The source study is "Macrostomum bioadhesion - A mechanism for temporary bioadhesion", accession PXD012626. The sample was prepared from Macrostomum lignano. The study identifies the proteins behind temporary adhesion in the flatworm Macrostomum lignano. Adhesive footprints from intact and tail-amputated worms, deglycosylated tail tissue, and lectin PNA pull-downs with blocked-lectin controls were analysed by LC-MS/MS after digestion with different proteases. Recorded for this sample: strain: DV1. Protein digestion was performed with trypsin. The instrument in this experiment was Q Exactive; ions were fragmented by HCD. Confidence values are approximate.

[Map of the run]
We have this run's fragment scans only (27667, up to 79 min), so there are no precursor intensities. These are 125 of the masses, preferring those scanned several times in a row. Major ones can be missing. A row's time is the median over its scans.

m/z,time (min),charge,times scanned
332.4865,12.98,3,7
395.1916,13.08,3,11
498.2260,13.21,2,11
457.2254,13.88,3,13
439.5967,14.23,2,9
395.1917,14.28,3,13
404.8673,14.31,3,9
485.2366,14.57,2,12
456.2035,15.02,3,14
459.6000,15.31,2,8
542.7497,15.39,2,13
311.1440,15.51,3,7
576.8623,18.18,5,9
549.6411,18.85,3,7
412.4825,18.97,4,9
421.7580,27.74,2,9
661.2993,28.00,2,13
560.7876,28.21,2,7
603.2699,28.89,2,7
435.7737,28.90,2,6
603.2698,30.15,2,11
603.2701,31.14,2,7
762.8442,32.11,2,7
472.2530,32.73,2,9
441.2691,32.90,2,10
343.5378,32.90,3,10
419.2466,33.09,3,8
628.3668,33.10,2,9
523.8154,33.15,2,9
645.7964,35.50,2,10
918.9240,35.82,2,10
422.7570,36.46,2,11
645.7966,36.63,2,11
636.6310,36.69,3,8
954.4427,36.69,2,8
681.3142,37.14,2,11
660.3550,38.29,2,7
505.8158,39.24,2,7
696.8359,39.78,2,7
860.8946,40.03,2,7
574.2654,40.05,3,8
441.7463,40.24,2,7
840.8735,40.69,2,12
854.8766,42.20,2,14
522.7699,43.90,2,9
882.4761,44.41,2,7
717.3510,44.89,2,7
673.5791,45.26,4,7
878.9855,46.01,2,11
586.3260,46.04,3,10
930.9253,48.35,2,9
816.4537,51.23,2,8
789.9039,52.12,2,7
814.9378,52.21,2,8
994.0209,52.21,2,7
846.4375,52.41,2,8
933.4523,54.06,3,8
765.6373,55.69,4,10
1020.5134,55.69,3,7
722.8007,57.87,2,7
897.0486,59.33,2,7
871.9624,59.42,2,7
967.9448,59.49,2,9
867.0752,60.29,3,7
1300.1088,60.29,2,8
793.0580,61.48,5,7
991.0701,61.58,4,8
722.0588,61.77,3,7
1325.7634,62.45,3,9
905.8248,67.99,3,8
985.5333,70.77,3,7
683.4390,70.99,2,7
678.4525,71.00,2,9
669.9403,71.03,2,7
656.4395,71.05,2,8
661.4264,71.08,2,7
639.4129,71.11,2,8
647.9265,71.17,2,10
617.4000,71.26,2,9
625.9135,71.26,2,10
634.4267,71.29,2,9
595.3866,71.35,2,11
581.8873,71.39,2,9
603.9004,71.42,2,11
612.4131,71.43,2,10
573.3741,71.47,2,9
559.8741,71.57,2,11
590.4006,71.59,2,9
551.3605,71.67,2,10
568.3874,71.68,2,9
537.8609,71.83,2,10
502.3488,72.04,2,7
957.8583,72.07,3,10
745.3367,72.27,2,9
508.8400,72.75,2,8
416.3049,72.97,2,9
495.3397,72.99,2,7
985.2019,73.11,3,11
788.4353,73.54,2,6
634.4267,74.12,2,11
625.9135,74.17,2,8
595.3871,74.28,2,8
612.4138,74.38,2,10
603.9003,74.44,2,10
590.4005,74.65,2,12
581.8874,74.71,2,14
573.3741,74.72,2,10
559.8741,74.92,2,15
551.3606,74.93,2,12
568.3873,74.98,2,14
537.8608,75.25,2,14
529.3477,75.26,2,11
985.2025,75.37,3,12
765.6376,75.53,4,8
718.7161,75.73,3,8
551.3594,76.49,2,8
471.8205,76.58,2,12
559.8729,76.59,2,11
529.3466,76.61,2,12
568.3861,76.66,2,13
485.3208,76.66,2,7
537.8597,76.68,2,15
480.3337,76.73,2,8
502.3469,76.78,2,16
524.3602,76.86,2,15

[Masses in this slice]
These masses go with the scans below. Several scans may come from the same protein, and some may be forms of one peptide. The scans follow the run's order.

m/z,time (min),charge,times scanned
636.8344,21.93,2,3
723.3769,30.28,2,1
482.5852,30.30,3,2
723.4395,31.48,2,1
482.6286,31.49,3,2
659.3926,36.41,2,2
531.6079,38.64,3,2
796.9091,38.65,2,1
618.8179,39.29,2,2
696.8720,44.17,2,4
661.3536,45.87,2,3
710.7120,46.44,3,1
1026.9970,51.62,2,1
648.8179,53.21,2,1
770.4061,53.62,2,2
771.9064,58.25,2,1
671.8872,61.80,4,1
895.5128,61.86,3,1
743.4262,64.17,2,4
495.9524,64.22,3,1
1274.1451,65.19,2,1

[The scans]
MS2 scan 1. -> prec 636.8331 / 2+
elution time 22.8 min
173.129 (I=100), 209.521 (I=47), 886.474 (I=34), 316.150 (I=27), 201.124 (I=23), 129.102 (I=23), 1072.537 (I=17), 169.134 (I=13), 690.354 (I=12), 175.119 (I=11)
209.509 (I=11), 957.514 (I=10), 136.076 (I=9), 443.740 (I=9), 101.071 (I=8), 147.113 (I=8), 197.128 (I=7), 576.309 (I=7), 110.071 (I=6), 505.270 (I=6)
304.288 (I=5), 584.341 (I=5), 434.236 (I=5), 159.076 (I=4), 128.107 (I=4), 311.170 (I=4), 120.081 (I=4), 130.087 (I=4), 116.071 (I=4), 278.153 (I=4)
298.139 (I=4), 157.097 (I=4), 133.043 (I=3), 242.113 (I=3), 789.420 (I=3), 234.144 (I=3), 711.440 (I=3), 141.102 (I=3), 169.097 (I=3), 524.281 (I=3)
Shortlist: {"TVDAPVNAAASTR": "99%"}
Protein: RRM domain-containing protein (A0A1I8GX03)
Annotated peaks: 141.102 -> internal-AP-28 | 159.076 -> internal-AS | 169.097 -> internal-AP | 169.134 -> internal-PV-28 | 173.129 -> a2 | 175.119 -> y1 | 197.128 -> internal-PV | 201.124 -> b2 | 298.139 -> b3-18 | 311.170 -> internal-PVN | 316.150 -> b3 | 434.236 -> y4 | 443.740 -> y9^2+ | 505.270 -> y5 | 524.281 -> internal-PVNAAA | 576.309 -> y6 | 690.354 -> y7 | 789.420 -> y8 | 886.474 -> y9 | 957.514 -> y10 | 1072.537 -> y11

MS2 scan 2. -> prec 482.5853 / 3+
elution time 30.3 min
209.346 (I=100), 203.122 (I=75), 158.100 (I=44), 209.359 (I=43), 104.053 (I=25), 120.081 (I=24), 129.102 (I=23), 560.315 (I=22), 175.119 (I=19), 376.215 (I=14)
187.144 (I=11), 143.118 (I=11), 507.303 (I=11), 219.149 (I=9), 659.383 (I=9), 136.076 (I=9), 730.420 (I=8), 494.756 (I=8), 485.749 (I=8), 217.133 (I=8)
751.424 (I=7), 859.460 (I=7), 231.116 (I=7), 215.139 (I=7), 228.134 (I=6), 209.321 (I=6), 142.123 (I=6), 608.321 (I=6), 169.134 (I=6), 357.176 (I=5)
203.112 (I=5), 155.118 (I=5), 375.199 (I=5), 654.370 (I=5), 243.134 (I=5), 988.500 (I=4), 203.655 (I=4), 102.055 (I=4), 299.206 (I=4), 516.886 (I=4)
Shortlist: {"MVGGIEEAVGKAER": "99%"}
Protein: Uncharacterized protein (BOX15_Mlig005713g3, A0A267ERG1)
Annotated peaks: 102.055 -> imm E | 104.053 -> imm M | 175.119 -> y1 | 203.122 -> a2 | 228.134 -> internal-GGI | 231.116 -> b2 | 357.176 -> internal-GGIE | 375.199 -> y3 | 485.749 -> y9-18^2+ | 494.756 -> y9^2+ | 560.315 -> y5 | 608.321 -> y12^2+ | 659.383 -> y6 | 730.420 -> y7 | 859.460 -> y8 | 988.500 -> y9

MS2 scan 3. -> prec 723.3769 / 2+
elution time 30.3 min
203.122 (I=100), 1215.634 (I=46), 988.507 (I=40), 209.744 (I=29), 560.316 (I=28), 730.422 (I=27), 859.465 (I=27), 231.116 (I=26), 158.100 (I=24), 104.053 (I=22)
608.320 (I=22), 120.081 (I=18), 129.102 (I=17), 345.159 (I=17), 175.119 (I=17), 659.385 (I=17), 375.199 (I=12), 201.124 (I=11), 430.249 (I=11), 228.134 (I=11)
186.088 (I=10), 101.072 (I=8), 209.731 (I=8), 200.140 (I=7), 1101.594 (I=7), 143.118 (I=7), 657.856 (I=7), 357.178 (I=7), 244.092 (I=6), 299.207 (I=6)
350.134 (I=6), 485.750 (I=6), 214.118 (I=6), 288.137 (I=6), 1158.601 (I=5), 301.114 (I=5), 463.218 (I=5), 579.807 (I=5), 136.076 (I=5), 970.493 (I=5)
The same neutral mass as scan 2, in a different charge state and at about the same time. Shared peaks include that scan's y1, y3, y5, y6, y7, y8, y9 and y12^2+.
Shortlist: {"MVGGIEEAVGKAER": "99%"}
Protein: Uncharacterized protein (BOX15_Mlig005713g3, A0A267ERG1)
Annotated peaks: 104.053 -> imm M | 175.119 -> y1 | 200.140 -> internal-KA | 203.122 -> a2 | 214.118 -> internal-VGG | 228.134 -> internal-GGI | 231.116 -> b2 | 288.137 -> b3 | 345.159 -> b4 | 357.178 -> internal-GGIE | 375.199 -> y3 | 485.750 -> y9-18^2+ | 560.316 -> y5 | 579.807 -> y11^2+ | 608.320 -> y12^2+ | 657.856 -> y13^2+ | 659.385 -> y6 | 730.422 -> y7 | 859.465 -> y8 | 970.493 -> y9-18 | 988.507 -> y9 | 1101.594 -> y10 | 1215.634 -> y12

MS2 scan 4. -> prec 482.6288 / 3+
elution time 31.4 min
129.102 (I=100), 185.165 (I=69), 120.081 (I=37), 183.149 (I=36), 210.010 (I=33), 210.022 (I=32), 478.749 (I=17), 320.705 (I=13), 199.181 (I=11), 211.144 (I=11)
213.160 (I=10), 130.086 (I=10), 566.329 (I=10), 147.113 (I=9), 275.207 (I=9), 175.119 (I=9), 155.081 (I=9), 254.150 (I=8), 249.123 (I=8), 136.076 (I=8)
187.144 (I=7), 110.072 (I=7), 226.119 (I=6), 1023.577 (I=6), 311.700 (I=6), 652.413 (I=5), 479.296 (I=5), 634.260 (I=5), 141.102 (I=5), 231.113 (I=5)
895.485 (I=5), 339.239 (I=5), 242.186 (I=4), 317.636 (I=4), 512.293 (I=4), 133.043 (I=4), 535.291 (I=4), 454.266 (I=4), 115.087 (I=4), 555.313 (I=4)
Shortlist: {"LVPLKDTISGFKK": "99%"}
Protein: Uncharacterized protein (BOX15_Mlig005713g3, A0A267ERG1)
Annotated peaks: 120.081 -> imm F | 129.102 -> y1-18 | 130.086 -> y1-17 | 147.113 -> y1 | 185.165 -> a2 | 213.160 -> b2 | 275.207 -> y2 | 339.239 -> internal-PLK | 454.266 -> internal-PLKD | 479.296 -> y4 | 512.293 -> y9^2+ | 555.313 -> internal-PLKDT | 566.329 -> y5 | 895.485 -> y8 | 1023.577 -> y9

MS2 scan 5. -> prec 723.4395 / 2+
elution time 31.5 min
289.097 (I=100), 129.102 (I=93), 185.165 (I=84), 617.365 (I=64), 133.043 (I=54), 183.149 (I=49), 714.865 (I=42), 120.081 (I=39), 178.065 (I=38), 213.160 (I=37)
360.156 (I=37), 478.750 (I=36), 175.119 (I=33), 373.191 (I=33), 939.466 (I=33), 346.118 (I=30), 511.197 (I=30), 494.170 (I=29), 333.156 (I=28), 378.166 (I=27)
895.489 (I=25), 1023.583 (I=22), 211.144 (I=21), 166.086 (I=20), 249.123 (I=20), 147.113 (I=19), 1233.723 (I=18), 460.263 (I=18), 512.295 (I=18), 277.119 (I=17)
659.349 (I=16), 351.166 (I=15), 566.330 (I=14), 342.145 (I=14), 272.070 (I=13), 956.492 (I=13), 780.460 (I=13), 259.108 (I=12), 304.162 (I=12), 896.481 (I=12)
The same neutral mass as scan 4, at another charge and at about the same time. Recurring here: scan 4's b2, y1, y5, y8, y9 and y9^2+.
Shortlist: {"LVPLKDTISGFKK": "99%"}
Protein: Uncharacterized protein (BOX15_Mlig005713g3, A0A267ERG1)
Annotated peaks: 120.081 -> imm F | 129.102 -> y1-18 | 147.113 -> y1 | 185.165 -> a2 | 213.160 -> b2 | 512.295 -> y9^2+ | 566.330 -> y5 | 617.365 -> y11^2+ | 780.460 -> y7 | 895.489 -> y8 | 1023.583 -> y9 | 1233.723 -> y11

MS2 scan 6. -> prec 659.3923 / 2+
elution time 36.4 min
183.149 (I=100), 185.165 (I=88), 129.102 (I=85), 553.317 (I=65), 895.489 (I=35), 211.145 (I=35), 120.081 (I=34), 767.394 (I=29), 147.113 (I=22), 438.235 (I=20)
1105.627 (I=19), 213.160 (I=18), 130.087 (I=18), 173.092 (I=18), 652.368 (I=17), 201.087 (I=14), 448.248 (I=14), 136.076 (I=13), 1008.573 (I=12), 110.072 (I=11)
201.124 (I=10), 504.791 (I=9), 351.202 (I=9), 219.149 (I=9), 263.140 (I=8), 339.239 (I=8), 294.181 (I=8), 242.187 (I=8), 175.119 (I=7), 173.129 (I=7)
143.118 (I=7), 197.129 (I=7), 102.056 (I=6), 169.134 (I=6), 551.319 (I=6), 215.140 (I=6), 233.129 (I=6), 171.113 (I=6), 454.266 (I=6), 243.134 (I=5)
Relative to scan 5, the neutral mass is about 128.09 Da lighter. The peaks in common include that scan's b2 and y1. Shifted by that mass, divided by the ion's charge: scan 5's y5 to 438.235 (y4 here), y7 to 652.368 (y6 here), y8 to 767.394 (y7 here), y9 to 895.489 (y8 here), y9^2+ to 448.248 (y8^2+ here).
Shortlist: {"LVPLKDTISGFK": "99%"}
Protein: Uncharacterized protein (BOX15_Mlig005713g3, A0A267ERG1)
Annotated peaks: 120.081 -> imm F | 129.102 -> y1-18 | 130.087 -> y1-17 | 147.113 -> y1 | 169.134 -> internal-VP-28 | 173.129 -> internal-IS-28 | 183.149 -> internal-PL-28 | 185.165 -> a2 | 197.129 -> internal-VP | 201.124 -> internal-IS | 211.145 -> internal-PL | 213.160 -> b2 | 215.140 -> internal-TI | 242.187 -> internal-LK | 294.181 -> y2 | 339.239 -> internal-PLK | 351.202 -> y3 | 438.235 -> y4 | 448.248 -> y8^2+ | 454.266 -> internal-PLKD | 504.791 -> y9^2+ | 551.319 -> y5 | 553.317 -> y10^2+ | 652.368 -> y6 | 767.394 -> y7 | 895.489 -> y8 | 1008.573 -> y9 | 1105.627 -> y10

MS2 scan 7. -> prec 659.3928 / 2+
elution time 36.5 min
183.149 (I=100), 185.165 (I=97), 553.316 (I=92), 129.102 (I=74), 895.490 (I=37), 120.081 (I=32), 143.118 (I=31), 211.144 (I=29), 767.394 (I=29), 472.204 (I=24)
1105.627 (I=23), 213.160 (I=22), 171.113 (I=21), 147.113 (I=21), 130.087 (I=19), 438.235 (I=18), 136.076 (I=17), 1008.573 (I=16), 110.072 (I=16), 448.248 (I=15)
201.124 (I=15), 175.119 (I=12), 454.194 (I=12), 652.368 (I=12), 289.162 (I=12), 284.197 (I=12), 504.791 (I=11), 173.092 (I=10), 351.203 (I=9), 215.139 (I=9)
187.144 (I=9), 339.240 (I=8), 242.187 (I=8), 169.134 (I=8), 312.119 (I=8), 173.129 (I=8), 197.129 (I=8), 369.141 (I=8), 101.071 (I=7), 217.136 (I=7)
The same precursor as scan 6 and at about the same time. Shared peaks include that scan's y6, y7, y8, y8^2+, y9, y9^2+, y10 and y10^2+.
Shortlist: {"LVPLKDTISGFK": "99%"}
Protein: Uncharacterized protein (BOX15_Mlig005713g3, A0A267ERG1)
Annotated peaks: 120.081 -> imm F | 129.102 -> y1-18 | 130.087 -> y1-17 | 147.113 -> y1 | 169.134 -> internal-VP-28 | 173.129 -> internal-IS-28 | 183.149 -> internal-PL-28 | 185.165 -> a2 | 187.144 -> internal-TI-28 | 197.129 -> internal-VP | 201.124 -> internal-IS | 211.144 -> internal-PL | 213.160 -> b2 | 215.139 -> internal-TI | 242.187 -> internal-LK | 339.240 -> internal-PLK | 351.203 -> y3 | 438.235 -> y4 | 448.248 -> y8^2+ | 504.791 -> y9^2+ | 553.316 -> y10^2+ | 652.368 -> y6 | 767.394 -> y7 | 895.490 -> y8 | 1008.573 -> y9 | 1105.627 -> y10

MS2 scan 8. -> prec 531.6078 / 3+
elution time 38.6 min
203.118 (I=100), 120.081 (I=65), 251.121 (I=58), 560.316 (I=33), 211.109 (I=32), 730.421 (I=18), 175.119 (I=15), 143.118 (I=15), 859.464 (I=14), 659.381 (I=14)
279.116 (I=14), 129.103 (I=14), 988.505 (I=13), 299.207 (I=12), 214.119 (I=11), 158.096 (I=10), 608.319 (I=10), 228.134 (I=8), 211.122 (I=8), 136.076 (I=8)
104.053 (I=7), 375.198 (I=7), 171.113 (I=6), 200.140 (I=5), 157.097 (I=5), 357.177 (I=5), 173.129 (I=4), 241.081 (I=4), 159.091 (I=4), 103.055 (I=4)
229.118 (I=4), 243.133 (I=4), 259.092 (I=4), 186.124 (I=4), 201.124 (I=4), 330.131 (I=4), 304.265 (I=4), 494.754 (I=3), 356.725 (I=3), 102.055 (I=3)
Against scan 3, this peptide measures about 147.06 Da heavier. The peaks in common include that scan's y1, y3, y5, y6, y7, y8, y9 and y12^2+.
Shortlist: {"FMVGGIEEAVGKAER": "99%"}
Protein: Uncharacterized protein (BOX15_Mlig005713g3, A0A267ERG1)
Annotated peaks: 102.055 -> imm E | 104.053 -> imm M | 120.081 -> imm F | 129.103 -> internal-VG-28 | 143.118 -> internal-GI-28 | 157.097 -> internal-VG | 171.113 -> internal-GI | 175.119 -> y1 | 186.124 -> internal-GK | 200.140 -> internal-KA | 214.119 -> internal-VGG | 228.134 -> internal-GGI | 241.081 -> internal-EE-18 | 243.133 -> internal-IE | 251.121 -> a2 | 259.092 -> internal-EE | 279.116 -> b2 | 330.131 -> internal-EEA | 357.177 -> internal-GGIE | 375.198 -> y3 | 494.754 -> y9^2+ | 560.316 -> y5 | 608.319 -> y12^2+ | 659.381 -> y6 | 730.421 -> y7 | 859.464 -> y8 | 988.505 -> y9

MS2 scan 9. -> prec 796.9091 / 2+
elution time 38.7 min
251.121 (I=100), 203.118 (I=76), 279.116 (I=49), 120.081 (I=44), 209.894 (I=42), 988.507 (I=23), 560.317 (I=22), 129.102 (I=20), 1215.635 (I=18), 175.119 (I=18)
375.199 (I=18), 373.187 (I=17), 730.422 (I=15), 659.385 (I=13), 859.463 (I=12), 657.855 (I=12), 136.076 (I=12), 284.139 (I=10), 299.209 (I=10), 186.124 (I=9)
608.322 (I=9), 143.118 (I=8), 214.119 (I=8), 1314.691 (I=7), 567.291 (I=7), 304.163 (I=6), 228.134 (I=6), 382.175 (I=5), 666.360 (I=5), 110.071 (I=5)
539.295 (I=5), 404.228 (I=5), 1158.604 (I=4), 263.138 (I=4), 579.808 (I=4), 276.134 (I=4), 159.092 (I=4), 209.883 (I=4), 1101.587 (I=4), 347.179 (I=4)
The same neutral mass as scan 8, at another charge and at about the same time. Shared peaks include that scan's y1, y3, y5, y6, y7, y8, y9 and y12^2+.
Shortlist: {"FMVGGIEEAVGKAER": "99%"}
Protein: Uncharacterized protein (BOX15_Mlig005713g3, A0A267ERG1)
Annotated peaks: 120.081 -> imm F | 175.119 -> y1 | 186.124 -> internal-GK | 214.119 -> internal-VGG | 228.134 -> internal-GGI | 251.121 -> a2 | 279.116 -> b2 | 304.163 -> y2 | 375.199 -> y3 | 560.317 -> y5 | 579.808 -> y11^2+ | 608.322 -> y12^2+ | 657.855 -> y13^2+ | 659.385 -> y6 | 730.422 -> y7 | 859.463 -> y8 | 988.507 -> y9 | 1101.587 -> y10 | 1158.604 -> y11 | 1215.635 -> y12 | 1314.691 -> y13

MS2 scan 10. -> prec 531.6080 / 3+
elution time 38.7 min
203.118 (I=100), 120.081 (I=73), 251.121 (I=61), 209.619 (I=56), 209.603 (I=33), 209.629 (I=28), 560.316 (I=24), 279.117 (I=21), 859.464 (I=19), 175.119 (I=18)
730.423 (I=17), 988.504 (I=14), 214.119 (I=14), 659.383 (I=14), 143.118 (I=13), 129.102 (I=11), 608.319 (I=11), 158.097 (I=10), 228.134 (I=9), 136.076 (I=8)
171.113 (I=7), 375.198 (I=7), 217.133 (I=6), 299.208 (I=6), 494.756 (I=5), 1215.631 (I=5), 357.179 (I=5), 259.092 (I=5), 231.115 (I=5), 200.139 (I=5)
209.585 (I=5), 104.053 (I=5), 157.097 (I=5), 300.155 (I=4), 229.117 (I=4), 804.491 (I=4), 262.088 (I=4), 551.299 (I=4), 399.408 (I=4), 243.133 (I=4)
Same precursor as scan 8 and at about the same time. Recurring here: that scan's y3, y5, y6, y7, y8, y9, y9^2+ and y12^2+.
Shortlist: {"FMVGGIEEAVGKAER": "99%"}
Protein: Uncharacterized protein (BOX15_Mlig005713g3, A0A267ERG1)
Annotated peaks: 104.053 -> imm M | 120.081 -> imm F | 129.102 -> internal-VG-28 | 143.118 -> internal-GI-28 | 157.097 -> internal-VG | 171.113 -> internal-GI | 175.119 -> y1 | 200.139 -> internal-KA | 214.119 -> internal-VGG | 228.134 -> internal-GGI | 231.115 -> internal-MV | 243.133 -> internal-IE | 251.121 -> a2 | 259.092 -> internal-EE | 279.117 -> b2 | 300.155 -> internal-GIE | 357.179 -> internal-GGIE | 375.198 -> y3 | 494.756 -> y9^2+ | 551.299 -> y10^2+ | 560.316 -> y5 | 608.319 -> y12^2+ | 659.383 -> y6 | 730.423 -> y7 | 859.464 -> y8 | 988.504 -> y9 | 1215.631 -> y12

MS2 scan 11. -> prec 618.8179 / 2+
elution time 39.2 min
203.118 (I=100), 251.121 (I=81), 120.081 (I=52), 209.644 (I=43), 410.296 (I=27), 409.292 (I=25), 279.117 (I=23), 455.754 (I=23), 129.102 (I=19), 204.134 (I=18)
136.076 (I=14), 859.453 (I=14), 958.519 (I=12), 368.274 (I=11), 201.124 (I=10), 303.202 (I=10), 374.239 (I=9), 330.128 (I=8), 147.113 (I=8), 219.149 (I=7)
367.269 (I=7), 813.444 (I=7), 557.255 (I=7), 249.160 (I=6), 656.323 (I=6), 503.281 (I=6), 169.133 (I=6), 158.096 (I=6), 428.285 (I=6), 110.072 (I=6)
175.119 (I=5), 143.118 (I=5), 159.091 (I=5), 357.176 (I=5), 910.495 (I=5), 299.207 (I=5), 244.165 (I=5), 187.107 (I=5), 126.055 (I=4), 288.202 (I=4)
Against scan 8, this peptide measures about 356.18 Da lighter. The peaks in common include scan 8's b2. Moved by the same mass: that scan's y5 to 204.134 (y2 here), y6 to 303.202 (y3 here), y7 to 374.239 (y4 here), y8 to 503.281 (y5 here).
Shortlist: {"FMVGGIEEAVGK": "99%"}
Protein: Uncharacterized protein (BOX15_Mlig005713g3, A0A267ERG1)
Annotated peaks: 120.081 -> imm F | 129.102 -> y1-18 | 147.113 -> y1 | 187.107 -> y2-17 | 204.134 -> y2 | 251.121 -> a2 | 279.117 -> b2 | 303.202 -> y3 | 330.128 -> internal-EEA | 357.176 -> internal-GGIE | 374.239 -> y4 | 503.281 -> y5 | 859.453 -> y9 | 958.519 -> y10

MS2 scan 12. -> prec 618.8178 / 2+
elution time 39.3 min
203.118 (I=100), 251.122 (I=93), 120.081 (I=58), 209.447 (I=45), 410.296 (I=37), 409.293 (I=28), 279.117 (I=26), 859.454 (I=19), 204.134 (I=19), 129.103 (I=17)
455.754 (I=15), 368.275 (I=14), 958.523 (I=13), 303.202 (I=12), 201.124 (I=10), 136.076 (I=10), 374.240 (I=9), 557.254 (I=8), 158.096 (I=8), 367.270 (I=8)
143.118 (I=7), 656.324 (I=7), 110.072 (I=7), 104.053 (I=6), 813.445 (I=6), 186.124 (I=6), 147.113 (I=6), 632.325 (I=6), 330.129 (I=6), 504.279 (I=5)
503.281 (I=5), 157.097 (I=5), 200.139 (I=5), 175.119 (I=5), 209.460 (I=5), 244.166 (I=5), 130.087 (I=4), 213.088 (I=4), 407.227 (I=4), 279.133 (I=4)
Same precursor as scan 11 and at about the same time. Shared peaks include that scan's b2, y1, y2, y3, y4, y5, y9 and y10.
Shortlist: {"FMVGGIEEAVGK": "99%"}
Protein: Uncharacterized protein (BOX15_Mlig005713g3, A0A267ERG1)
Annotated peaks: 104.053 -> imm M | 120.081 -> imm F | 129.103 -> y1-18 | 130.087 -> y1-17 | 147.113 -> y1 | 157.097 -> internal-VG | 186.124 -> y2-18 | 204.134 -> y2 | 251.122 -> a2 | 279.117 -> b2 | 303.202 -> y3 | 330.129 -> internal-EEA | 374.240 -> y4 | 503.281 -> y5 | 632.325 -> y6 | 859.454 -> y9 | 958.523 -> y10

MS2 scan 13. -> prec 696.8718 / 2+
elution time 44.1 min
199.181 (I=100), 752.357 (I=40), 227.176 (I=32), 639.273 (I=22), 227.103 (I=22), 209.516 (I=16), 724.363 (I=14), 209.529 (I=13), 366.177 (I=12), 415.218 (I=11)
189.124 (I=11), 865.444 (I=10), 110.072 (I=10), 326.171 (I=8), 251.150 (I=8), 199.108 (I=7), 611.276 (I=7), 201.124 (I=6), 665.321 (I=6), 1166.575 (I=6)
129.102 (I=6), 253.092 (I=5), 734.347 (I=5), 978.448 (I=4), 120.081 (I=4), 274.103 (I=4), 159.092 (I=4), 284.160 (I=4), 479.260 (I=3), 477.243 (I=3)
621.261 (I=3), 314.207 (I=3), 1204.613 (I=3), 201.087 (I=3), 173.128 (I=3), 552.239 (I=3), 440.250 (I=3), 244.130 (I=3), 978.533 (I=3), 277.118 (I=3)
Shortlist: {"ILSGELDHLPEVA": "65%"}
Protein: Uncharacterized protein (BOX15_Mlig005713g3, A0A267ERG1), if the peptide is right
Annotated peaks: 110.072 -> imm H | 173.128 -> internal-LS-28 | 189.124 -> y2 | 199.108 -> internal-PE-28 | 199.181 -> a2 | 201.124 -> internal-LS | 227.103 -> internal-PE | 227.176 -> b2 | 251.150 -> internal-HL | 253.092 -> internal-DH | 274.103 -> internal-SGE | 314.207 -> b3 | 326.171 -> internal-PEV | 366.177 -> internal-LDH | 415.218 -> y4 | 477.243 -> internal-HLPE | 479.260 -> internal-LDHL | 865.444 -> b8 | 978.533 -> b9 | 1166.575 -> y11 | 1204.613 -> b11

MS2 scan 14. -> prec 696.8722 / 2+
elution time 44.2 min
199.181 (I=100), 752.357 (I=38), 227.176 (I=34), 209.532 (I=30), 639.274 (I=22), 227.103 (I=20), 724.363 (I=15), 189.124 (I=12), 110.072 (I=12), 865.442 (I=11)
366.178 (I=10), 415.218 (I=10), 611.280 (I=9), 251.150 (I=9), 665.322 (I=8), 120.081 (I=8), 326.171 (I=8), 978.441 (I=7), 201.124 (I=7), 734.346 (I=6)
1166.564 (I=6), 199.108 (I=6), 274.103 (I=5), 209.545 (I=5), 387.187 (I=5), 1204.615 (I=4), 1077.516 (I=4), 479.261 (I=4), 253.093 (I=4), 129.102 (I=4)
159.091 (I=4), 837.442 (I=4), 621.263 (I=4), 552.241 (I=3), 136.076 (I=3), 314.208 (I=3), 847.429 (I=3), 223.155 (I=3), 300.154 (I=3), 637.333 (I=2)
Shortlist: {"ILSGELDHLPEVA": "75%"}
Protein: Uncharacterized protein (BOX15_Mlig005713g3, A0A267ERG1), if the peptide is right
Annotated peaks: 110.072 -> imm H | 189.124 -> y2 | 199.108 -> internal-PE-28 | 199.181 -> a2 | 201.124 -> internal-LS | 223.155 -> internal-HL-28 | 227.103 -> internal-PE | 227.176 -> b2 | 251.150 -> internal-HL | 253.093 -> internal-DH | 274.103 -> internal-SGE | 300.154 -> y3-18 | 314.208 -> b3 | 326.171 -> internal-PEV | 366.178 -> internal-LDH | 387.187 -> internal-LSGE | 415.218 -> y4 | 479.261 -> internal-LDHL | 837.442 -> a8 | 847.429 -> b8-18 | 865.442 -> b8 | 1166.564 -> y11 | 1204.615 -> b11

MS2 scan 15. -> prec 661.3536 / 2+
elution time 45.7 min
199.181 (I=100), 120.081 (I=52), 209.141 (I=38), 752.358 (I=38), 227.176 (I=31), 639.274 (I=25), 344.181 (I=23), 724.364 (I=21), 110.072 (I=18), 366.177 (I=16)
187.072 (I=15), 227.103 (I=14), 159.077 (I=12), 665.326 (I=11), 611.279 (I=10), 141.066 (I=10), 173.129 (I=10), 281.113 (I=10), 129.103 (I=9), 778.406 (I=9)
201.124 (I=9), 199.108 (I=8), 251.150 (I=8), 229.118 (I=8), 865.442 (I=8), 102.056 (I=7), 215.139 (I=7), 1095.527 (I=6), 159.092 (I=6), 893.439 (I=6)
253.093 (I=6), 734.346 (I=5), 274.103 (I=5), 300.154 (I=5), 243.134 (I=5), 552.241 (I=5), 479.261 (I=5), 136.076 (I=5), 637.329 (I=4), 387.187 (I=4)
Shortlist: {"ILSGELDHLPEV": "55%"}
Protein: Uncharacterized protein (BOX15_Mlig005713g3, A0A267ERG1), if the peptide is right
Annotated peaks: 102.056 -> imm E | 110.072 -> imm H | 199.181 -> a2 | 227.176 -> b2 | 229.118 -> y2-18 | 274.103 -> internal-SGE | 300.154 -> internal-GEL | 344.181 -> y3 | 366.177 -> internal-LDH | 387.187 -> internal-LSGE | 479.261 -> internal-LDHL | 865.442 -> b8 | 1095.527 -> y10

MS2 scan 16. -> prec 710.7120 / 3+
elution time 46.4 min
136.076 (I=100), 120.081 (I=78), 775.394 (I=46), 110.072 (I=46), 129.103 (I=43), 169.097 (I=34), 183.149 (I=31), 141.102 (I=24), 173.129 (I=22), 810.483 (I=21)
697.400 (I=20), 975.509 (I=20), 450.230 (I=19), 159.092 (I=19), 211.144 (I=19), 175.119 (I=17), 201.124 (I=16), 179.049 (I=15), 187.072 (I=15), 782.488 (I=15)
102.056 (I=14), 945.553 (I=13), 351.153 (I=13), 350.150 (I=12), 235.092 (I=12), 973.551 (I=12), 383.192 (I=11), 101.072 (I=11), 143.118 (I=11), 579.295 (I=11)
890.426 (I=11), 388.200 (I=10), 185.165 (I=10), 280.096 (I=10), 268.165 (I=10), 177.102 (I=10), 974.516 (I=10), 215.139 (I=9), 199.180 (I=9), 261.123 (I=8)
Shortlist: {"RGIAELGIYPAVDPLDSTSR": "90%"}
Protein: Uncharacterized protein (BOX15_Mlig005713g3, A0A267ERG1)
Annotated peaks: 102.056 -> imm E | 136.076 -> imm Y | 175.119 -> y1 | 268.165 -> internal-PAV | 383.192 -> internal-PAVD | 388.200 -> y7^2+ | 450.230 -> y4 | 579.295 -> y11^2+ | 697.400 -> b7 | 775.394 -> y7 | 782.488 -> a8 | 810.483 -> b8 | 890.426 -> y8 | 945.553 -> a9 | 973.551 -> b9

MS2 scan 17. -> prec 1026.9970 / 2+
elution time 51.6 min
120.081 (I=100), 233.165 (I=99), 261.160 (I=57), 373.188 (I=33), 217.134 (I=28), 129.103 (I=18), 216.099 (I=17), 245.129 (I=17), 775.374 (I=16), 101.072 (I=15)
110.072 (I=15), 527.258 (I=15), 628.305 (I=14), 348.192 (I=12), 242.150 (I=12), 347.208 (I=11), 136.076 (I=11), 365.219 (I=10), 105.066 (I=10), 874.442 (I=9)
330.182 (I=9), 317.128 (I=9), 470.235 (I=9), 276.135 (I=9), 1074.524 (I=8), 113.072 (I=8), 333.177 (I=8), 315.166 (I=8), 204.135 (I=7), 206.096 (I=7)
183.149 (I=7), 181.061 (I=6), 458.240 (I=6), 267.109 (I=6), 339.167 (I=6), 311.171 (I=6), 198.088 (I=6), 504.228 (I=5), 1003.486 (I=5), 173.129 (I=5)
Shortlist: {"FLSQPFQMAEVFTGHEGK": "99%"}
Protein: Uncharacterized protein (BOX15_Mlig005713g3, A0A267ERG1)
Annotated peaks: 101.072 -> imm Q | 110.072 -> imm H | 120.081 -> imm F | 129.103 -> y1-18 | 198.088 -> internal-SQ-18 | 204.135 -> y2 | 216.099 -> internal-SQ | 217.134 -> internal-PF-28 | 233.165 -> a2 | 245.129 -> internal-PF | 261.160 -> b2 | 267.109 -> internal-HE | 276.135 -> internal-FQ | 315.166 -> y3-18 | 330.182 -> b3-18 | 333.177 -> y3 | 348.192 -> b3 | 373.188 -> internal-QPF | 458.240 -> b4-18 | 470.235 -> y4 | 504.228 -> internal-PFQM | 527.258 -> y5 | 628.305 -> y6 | 775.374 -> y7 | 874.442 -> y8 | 1003.486 -> y9 | 1074.524 -> y10

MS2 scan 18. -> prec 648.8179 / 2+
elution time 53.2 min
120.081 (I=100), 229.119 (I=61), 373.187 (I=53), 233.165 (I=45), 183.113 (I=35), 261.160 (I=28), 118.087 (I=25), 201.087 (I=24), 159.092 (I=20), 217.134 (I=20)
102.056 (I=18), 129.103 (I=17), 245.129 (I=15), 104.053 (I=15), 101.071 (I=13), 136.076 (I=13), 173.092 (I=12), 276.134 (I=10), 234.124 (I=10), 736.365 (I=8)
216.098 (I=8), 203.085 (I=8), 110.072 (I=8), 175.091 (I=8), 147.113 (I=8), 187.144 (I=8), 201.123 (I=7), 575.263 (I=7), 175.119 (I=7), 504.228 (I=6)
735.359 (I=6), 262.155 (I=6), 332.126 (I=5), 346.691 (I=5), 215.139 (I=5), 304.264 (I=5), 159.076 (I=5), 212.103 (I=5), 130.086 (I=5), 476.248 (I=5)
Shortlist: {"FLSQPFQMAEV": "55%"}
Protein: Uncharacterized protein (BOX15_Mlig005713g3, A0A267ERG1), if the peptide is right
Annotated peaks: 101.071 -> imm Q | 102.056 -> imm E | 104.053 -> imm M | 118.087 -> y1 | 120.081 -> imm F | 173.092 -> internal-AE-28 | 175.091 -> internal-MA-28 | 183.113 -> internal-LS-18 | 201.087 -> internal-AE | 201.123 -> internal-LS | 203.085 -> internal-MA | 216.098 -> internal-SQ | 217.134 -> internal-PF-28 | 229.119 -> y2-18 | 233.165 -> a2 | 245.129 -> internal-PF | 261.160 -> b2 | 276.134 -> internal-FQ | 332.126 -> internal-MAE | 373.187 -> internal-QPF | 476.248 -> b4 | 504.228 -> internal-PFQM | 575.263 -> internal-PFQMA

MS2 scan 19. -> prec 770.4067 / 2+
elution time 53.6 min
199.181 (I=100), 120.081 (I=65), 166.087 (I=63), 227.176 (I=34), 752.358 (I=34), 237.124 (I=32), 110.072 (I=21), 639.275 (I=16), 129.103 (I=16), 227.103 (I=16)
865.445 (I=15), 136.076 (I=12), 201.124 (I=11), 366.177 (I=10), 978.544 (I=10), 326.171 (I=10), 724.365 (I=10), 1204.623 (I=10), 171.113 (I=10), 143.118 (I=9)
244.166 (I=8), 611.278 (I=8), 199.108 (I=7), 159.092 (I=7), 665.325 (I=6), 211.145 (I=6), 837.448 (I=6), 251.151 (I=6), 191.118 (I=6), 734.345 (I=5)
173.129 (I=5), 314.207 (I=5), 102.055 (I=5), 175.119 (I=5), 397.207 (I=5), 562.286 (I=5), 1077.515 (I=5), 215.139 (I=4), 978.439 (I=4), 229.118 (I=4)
Shortlist: {"ILSGELDHLPEVAF": "99%"}
Protein: Uncharacterized protein (BOX15_Mlig005713g3, A0A267ERG1)
Annotated peaks: 102.055 -> imm E | 110.072 -> imm H | 120.081 -> imm F | 143.118 -> internal-VA-28 | 166.087 -> y1 | 171.113 -> internal-VA | 173.129 -> internal-LS-28 | 199.108 -> internal-PE-28 | 199.181 -> a2 | 201.124 -> internal-LS | 211.145 -> internal-LP | 227.103 -> internal-PE | 227.176 -> b2 | 229.118 -> internal-LD | 237.124 -> y2 | 251.151 -> internal-HL | 314.207 -> b3 | 326.171 -> internal-PEV | 366.177 -> internal-LDH | 397.207 -> internal-PEVA | 562.286 -> y5 | 837.448 -> a8 | 865.445 -> b8 | 1204.623 -> b11

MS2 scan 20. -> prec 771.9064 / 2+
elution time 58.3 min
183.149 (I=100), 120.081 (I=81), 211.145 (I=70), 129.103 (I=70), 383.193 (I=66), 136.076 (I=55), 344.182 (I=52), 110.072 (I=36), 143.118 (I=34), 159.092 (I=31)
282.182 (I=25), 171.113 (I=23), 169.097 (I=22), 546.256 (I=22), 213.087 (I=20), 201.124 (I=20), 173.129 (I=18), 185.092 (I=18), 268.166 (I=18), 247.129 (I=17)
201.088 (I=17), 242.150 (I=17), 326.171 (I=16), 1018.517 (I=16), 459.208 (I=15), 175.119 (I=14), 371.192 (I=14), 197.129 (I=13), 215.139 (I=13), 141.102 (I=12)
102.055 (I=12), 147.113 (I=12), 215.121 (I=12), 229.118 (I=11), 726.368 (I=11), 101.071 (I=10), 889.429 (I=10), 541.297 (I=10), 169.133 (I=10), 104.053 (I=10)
Shortlist: {"GIAELGIYPAVDPLD": "99%"}
Protein: Uncharacterized protein (BOX15_Mlig005713g3, A0A267ERG1)
Annotated peaks: 102.055 -> imm E | 136.076 -> imm Y | 143.118 -> a2 | 171.113 -> b2 | 229.118 -> y2-18 | 242.150 -> b3 | 247.129 -> y2 | 268.166 -> internal-PAV | 326.171 -> y3-18 | 344.182 -> y3 | 371.192 -> b4 | 383.193 -> internal-PAVD | 459.208 -> y4 | 541.297 -> b6 | 726.368 -> y7 | 889.429 -> y8

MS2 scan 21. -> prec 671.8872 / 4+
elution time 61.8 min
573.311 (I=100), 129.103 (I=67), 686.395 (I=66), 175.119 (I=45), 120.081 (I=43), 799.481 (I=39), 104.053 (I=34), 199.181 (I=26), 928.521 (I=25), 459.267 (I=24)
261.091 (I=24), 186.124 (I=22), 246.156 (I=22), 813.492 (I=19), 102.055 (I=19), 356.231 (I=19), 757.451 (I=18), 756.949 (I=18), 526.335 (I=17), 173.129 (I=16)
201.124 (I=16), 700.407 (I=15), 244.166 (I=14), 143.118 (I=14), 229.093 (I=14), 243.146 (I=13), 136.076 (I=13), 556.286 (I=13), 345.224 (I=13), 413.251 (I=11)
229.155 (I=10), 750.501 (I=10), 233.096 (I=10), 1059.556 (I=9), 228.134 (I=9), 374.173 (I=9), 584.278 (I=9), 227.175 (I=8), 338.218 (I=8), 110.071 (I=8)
Shortlist: {"GGKIGLFGGAGVGKTVLIMELINNVAR": "99%"}
Protein: Uncharacterized protein (BOX15_Mlig005713g3, A0A267ERG1)
Annotated peaks: 102.055 -> imm E | 104.053 -> imm M | 120.081 -> imm F | 173.129 -> internal-TV-28 | 175.119 -> y1 | 186.124 -> internal-GK | 199.181 -> internal-LI-28 | 201.124 -> internal-TV | 227.175 -> internal-LI | 228.134 -> internal-IN | 229.093 -> internal-NN | 233.096 -> internal-ME-28 | 243.146 -> b3 | 246.156 -> y2 | 261.091 -> internal-ME | 338.218 -> b4-18 | 345.224 -> y3 | 356.231 -> b4 | 374.173 -> internal-IME | 413.251 -> b5 | 459.267 -> y4 | 526.335 -> b6 | 556.286 -> y5-17 | 573.311 -> y5 | 686.395 -> y6 | 700.407 -> b16^2+ | 756.949 -> b17^2+ | 757.451 -> b17^2+ M+1 | 799.481 -> y7 | 813.492 -> b18^2+ | 928.521 -> y8 | 1059.556 -> y9

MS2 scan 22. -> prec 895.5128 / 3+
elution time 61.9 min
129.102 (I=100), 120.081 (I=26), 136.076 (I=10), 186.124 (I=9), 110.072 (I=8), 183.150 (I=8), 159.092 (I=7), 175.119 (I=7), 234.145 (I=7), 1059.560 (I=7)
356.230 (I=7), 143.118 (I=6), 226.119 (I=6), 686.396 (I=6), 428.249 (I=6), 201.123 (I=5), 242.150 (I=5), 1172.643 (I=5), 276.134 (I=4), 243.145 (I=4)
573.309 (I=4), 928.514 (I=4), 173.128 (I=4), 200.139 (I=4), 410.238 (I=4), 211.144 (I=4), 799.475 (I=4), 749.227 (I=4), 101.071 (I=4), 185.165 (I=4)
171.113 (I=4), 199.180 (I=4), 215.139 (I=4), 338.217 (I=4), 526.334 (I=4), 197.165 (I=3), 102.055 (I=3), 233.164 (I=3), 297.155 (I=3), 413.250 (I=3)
Same neutral mass as scan 21, at another charge and at about the same time. The peaks in common include that scan's b5, b6, y1, y5, y6, y7, y8 and y9.
Shortlist: {"GGKIGLFGGAGVGKTVLIMELINNVAR": "90%"}
Protein: Uncharacterized protein (BOX15_Mlig005713g3, A0A267ERG1)
Annotated peaks: 102.055 -> imm E | 120.081 -> imm F | 175.119 -> y1 | 226.119 -> b3-17 | 243.145 -> b3 | 338.217 -> b4-18 | 356.230 -> b4 | 413.250 -> b5 | 526.334 -> b6 | 573.309 -> y5 | 686.396 -> y6 | 799.475 -> y7 | 928.514 -> y8 | 1059.560 -> y9 | 1172.643 -> y10

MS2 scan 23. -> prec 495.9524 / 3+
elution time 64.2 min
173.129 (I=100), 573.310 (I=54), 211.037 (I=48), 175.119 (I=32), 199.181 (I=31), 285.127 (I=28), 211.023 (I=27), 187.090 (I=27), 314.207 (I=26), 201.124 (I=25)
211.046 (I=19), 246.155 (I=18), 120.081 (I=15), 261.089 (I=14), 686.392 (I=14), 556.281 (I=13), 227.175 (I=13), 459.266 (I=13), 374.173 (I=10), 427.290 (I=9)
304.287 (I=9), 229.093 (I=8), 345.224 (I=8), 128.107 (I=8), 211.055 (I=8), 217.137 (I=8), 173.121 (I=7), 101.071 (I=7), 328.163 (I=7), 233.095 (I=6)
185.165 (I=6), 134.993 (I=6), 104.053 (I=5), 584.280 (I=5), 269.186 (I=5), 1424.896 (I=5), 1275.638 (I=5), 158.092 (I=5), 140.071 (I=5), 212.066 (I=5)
Compared with scan 22, the neutral mass is about 1198.68 Da lighter. The peaks in common include that scan's y1, y5 and y6.
Shortlist: {"TVLIMELINNVAR": "99%"}
Protein: Uncharacterized protein (BOX15_Mlig005713g3, A0A267ERG1)
Annotated peaks: 104.053 -> imm M | 158.092 -> y1-17 | 173.129 -> a2 | 175.119 -> y1 | 199.181 -> internal-LI-28 | 201.124 -> b2 | 227.175 -> internal-LI | 229.093 -> internal-NN | 233.095 -> internal-ME-28 | 246.155 -> y2 | 261.089 -> internal-ME | 314.207 -> b3 | 328.163 -> internal-NNV | 345.224 -> y3 | 374.173 -> internal-IME | 427.290 -> b4 | 459.266 -> y4 | 556.281 -> y5-17 | 573.310 -> y5 | 686.392 -> y6

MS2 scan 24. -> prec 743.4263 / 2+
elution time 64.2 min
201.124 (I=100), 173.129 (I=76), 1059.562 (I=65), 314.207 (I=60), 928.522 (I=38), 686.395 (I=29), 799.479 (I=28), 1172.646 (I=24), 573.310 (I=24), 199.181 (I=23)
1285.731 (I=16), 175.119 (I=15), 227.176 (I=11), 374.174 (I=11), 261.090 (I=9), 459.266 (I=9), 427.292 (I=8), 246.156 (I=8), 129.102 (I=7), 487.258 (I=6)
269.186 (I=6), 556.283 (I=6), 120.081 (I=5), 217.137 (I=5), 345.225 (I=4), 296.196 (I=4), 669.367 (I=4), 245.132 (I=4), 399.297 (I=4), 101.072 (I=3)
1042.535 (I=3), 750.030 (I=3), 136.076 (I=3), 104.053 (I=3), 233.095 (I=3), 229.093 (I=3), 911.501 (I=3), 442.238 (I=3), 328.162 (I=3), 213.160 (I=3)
Same neutral mass as scan 23, at another charge and at about the same time. Shared peaks include that scan's b3, b4, y1, y2, y3, y4, y5 and y6.
Shortlist: {"TVLIMELINNVAR": "99%"}
Protein: Uncharacterized protein (BOX15_Mlig005713g3, A0A267ERG1)
Annotated peaks: 104.053 -> imm M | 173.129 -> a2 | 175.119 -> y1 | 199.181 -> internal-LI-28 | 201.124 -> b2 | 213.160 -> internal-VL | 217.137 -> internal-IM-28 | 227.176 -> internal-LI | 229.093 -> internal-NN | 233.095 -> internal-ME-28 | 245.132 -> internal-IM | 246.156 -> y2 | 261.090 -> internal-ME | 296.196 -> b3-18 | 314.207 -> b3 | 328.162 -> internal-NNV | 345.225 -> y3 | 374.174 -> internal-IME | 399.297 -> a4 | 427.292 -> b4 | 442.238 -> y4-17 | 459.266 -> y4 | 487.258 -> internal-LIME | 556.283 -> y5-17 | 573.310 -> y5 | 669.367 -> b6-18 | 686.395 -> y6 | 799.479 -> y7 | 911.501 -> y8-17 | 928.522 -> y8 | 1042.535 -> y9-17 | 1059.562 -> y9 | 1172.646 -> y10 | 1285.731 -> y11

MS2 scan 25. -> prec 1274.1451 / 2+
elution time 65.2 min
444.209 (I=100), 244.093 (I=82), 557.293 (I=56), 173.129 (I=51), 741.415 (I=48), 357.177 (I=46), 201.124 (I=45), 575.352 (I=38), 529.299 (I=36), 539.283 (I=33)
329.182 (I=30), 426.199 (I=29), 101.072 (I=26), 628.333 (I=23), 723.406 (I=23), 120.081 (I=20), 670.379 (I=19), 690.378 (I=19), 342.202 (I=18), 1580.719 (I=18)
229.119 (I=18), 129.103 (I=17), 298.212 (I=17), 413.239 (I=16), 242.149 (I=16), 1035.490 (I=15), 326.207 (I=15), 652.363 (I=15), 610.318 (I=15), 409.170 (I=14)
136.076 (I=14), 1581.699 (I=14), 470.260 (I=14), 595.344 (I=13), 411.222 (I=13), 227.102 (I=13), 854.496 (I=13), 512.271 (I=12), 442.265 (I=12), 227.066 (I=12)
Shortlist: {"SLQDIIAILGMDELSEEDRLTVS": "99%"}
Protein: Uncharacterized protein (BOX15_Mlig005713g3, A0A267ERG1)
Annotated peaks: 101.072 -> imm Q | 173.129 -> a2 | 201.124 -> b2 | 229.119 -> internal-DI | 242.149 -> internal-LQ | 244.093 -> internal-QD | 298.212 -> internal-IIA | 329.182 -> b3 | 342.202 -> internal-DII | 357.177 -> internal-LQD | 413.239 -> internal-DIIA | 426.199 -> b4-18 | 444.209 -> b4 | 470.260 -> internal-LQDI | 529.299 -> a5 | 539.283 -> b5-18 | 557.293 -> b5 | 575.352 -> y5 | 652.363 -> b6-18 | 670.379 -> b6 | 690.378 -> y6 | 723.406 -> b7-18 | 741.415 -> b7 | 854.496 -> b8 | 1035.490 -> y9 | 1580.719 -> y14

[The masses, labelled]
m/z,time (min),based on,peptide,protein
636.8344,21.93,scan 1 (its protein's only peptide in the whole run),TVDAPVNAAASTR,RRM domain-containing protein (A0A1I8GX03) (rests on one peptide)
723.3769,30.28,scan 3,MVGGIEEAVGKAER,Uncharacterized protein (A0A267ERG1)
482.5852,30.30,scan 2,MVGGIEEAVGKAER,Uncharacterized protein (A0A267ERG1)
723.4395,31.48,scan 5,LVPLKDTISGFKK,Uncharacterized protein (A0A267ERG1)
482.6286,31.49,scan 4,LVPLKDTISGFKK,Uncharacterized protein (A0A267ERG1)
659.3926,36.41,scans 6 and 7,LVPLKDTISGFK,Uncharacterized protein (A0A267ERG1)
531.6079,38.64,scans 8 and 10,FMVGGIEEAVGKAER,Uncharacterized protein (A0A267ERG1)
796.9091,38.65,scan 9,FMVGGIEEAVGKAER,Uncharacterized protein (A0A267ERG1)
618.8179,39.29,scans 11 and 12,FMVGGIEEAVGK,Uncharacterized protein (A0A267ERG1)
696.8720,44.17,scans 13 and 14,ILSGELDHLPEVA (uncertain),"Uncharacterized protein (A0A267ERG1), if the peptide is right"
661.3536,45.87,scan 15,ILSGELDHLPEV (uncertain),"Uncharacterized protein (A0A267ERG1), if the peptide is right"
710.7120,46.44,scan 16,RGIAELGIYPAVDPLDSTSR,Uncharacterized protein (A0A267ERG1)
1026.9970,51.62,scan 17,FLSQPFQMAEVFTGHEGK,Uncharacterized protein (A0A267ERG1)
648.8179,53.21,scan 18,FLSQPFQMAEV (uncertain),"Uncharacterized protein (A0A267ERG1), if the peptide is right"
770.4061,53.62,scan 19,ILSGELDHLPEVAF,Uncharacterized protein (A0A267ERG1)
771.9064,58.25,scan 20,GIAELGIYPAVDPLD,Uncharacterized protein (A0A267ERG1)
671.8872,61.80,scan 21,GGKIGLFGGAGVGKTVLIMELINNVAR,Uncharacterized protein (A0A267ERG1)
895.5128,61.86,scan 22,GGKIGLFGGAGVGKTVLIMELINNVAR,Uncharacterized protein (A0A267ERG1)
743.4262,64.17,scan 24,TVLIMELINNVAR,Uncharacterized protein (A0A267ERG1)
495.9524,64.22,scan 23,TVLIMELINNVAR,Uncharacterized protein (A0A267ERG1)
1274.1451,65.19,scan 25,SLQDIIAILGMDELSEEDRLTVS,Uncharacterized protein (A0A267ERG1)

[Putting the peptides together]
- Scans 2, 3, 4, 5, 6, 7, 8, 9, 10, 11, 12, 16, 17, 19, 20, 21, 22, 23, 24 and 25: 12 peptides of Uncharacterized protein (BOX15_Mlig005713g3, A0A267ERG1). These scans cover residues 211-237, 399-418, 445-467 and 475-534 of its 540 residues. Scans 13, 14, 15 and 18 may belong here too.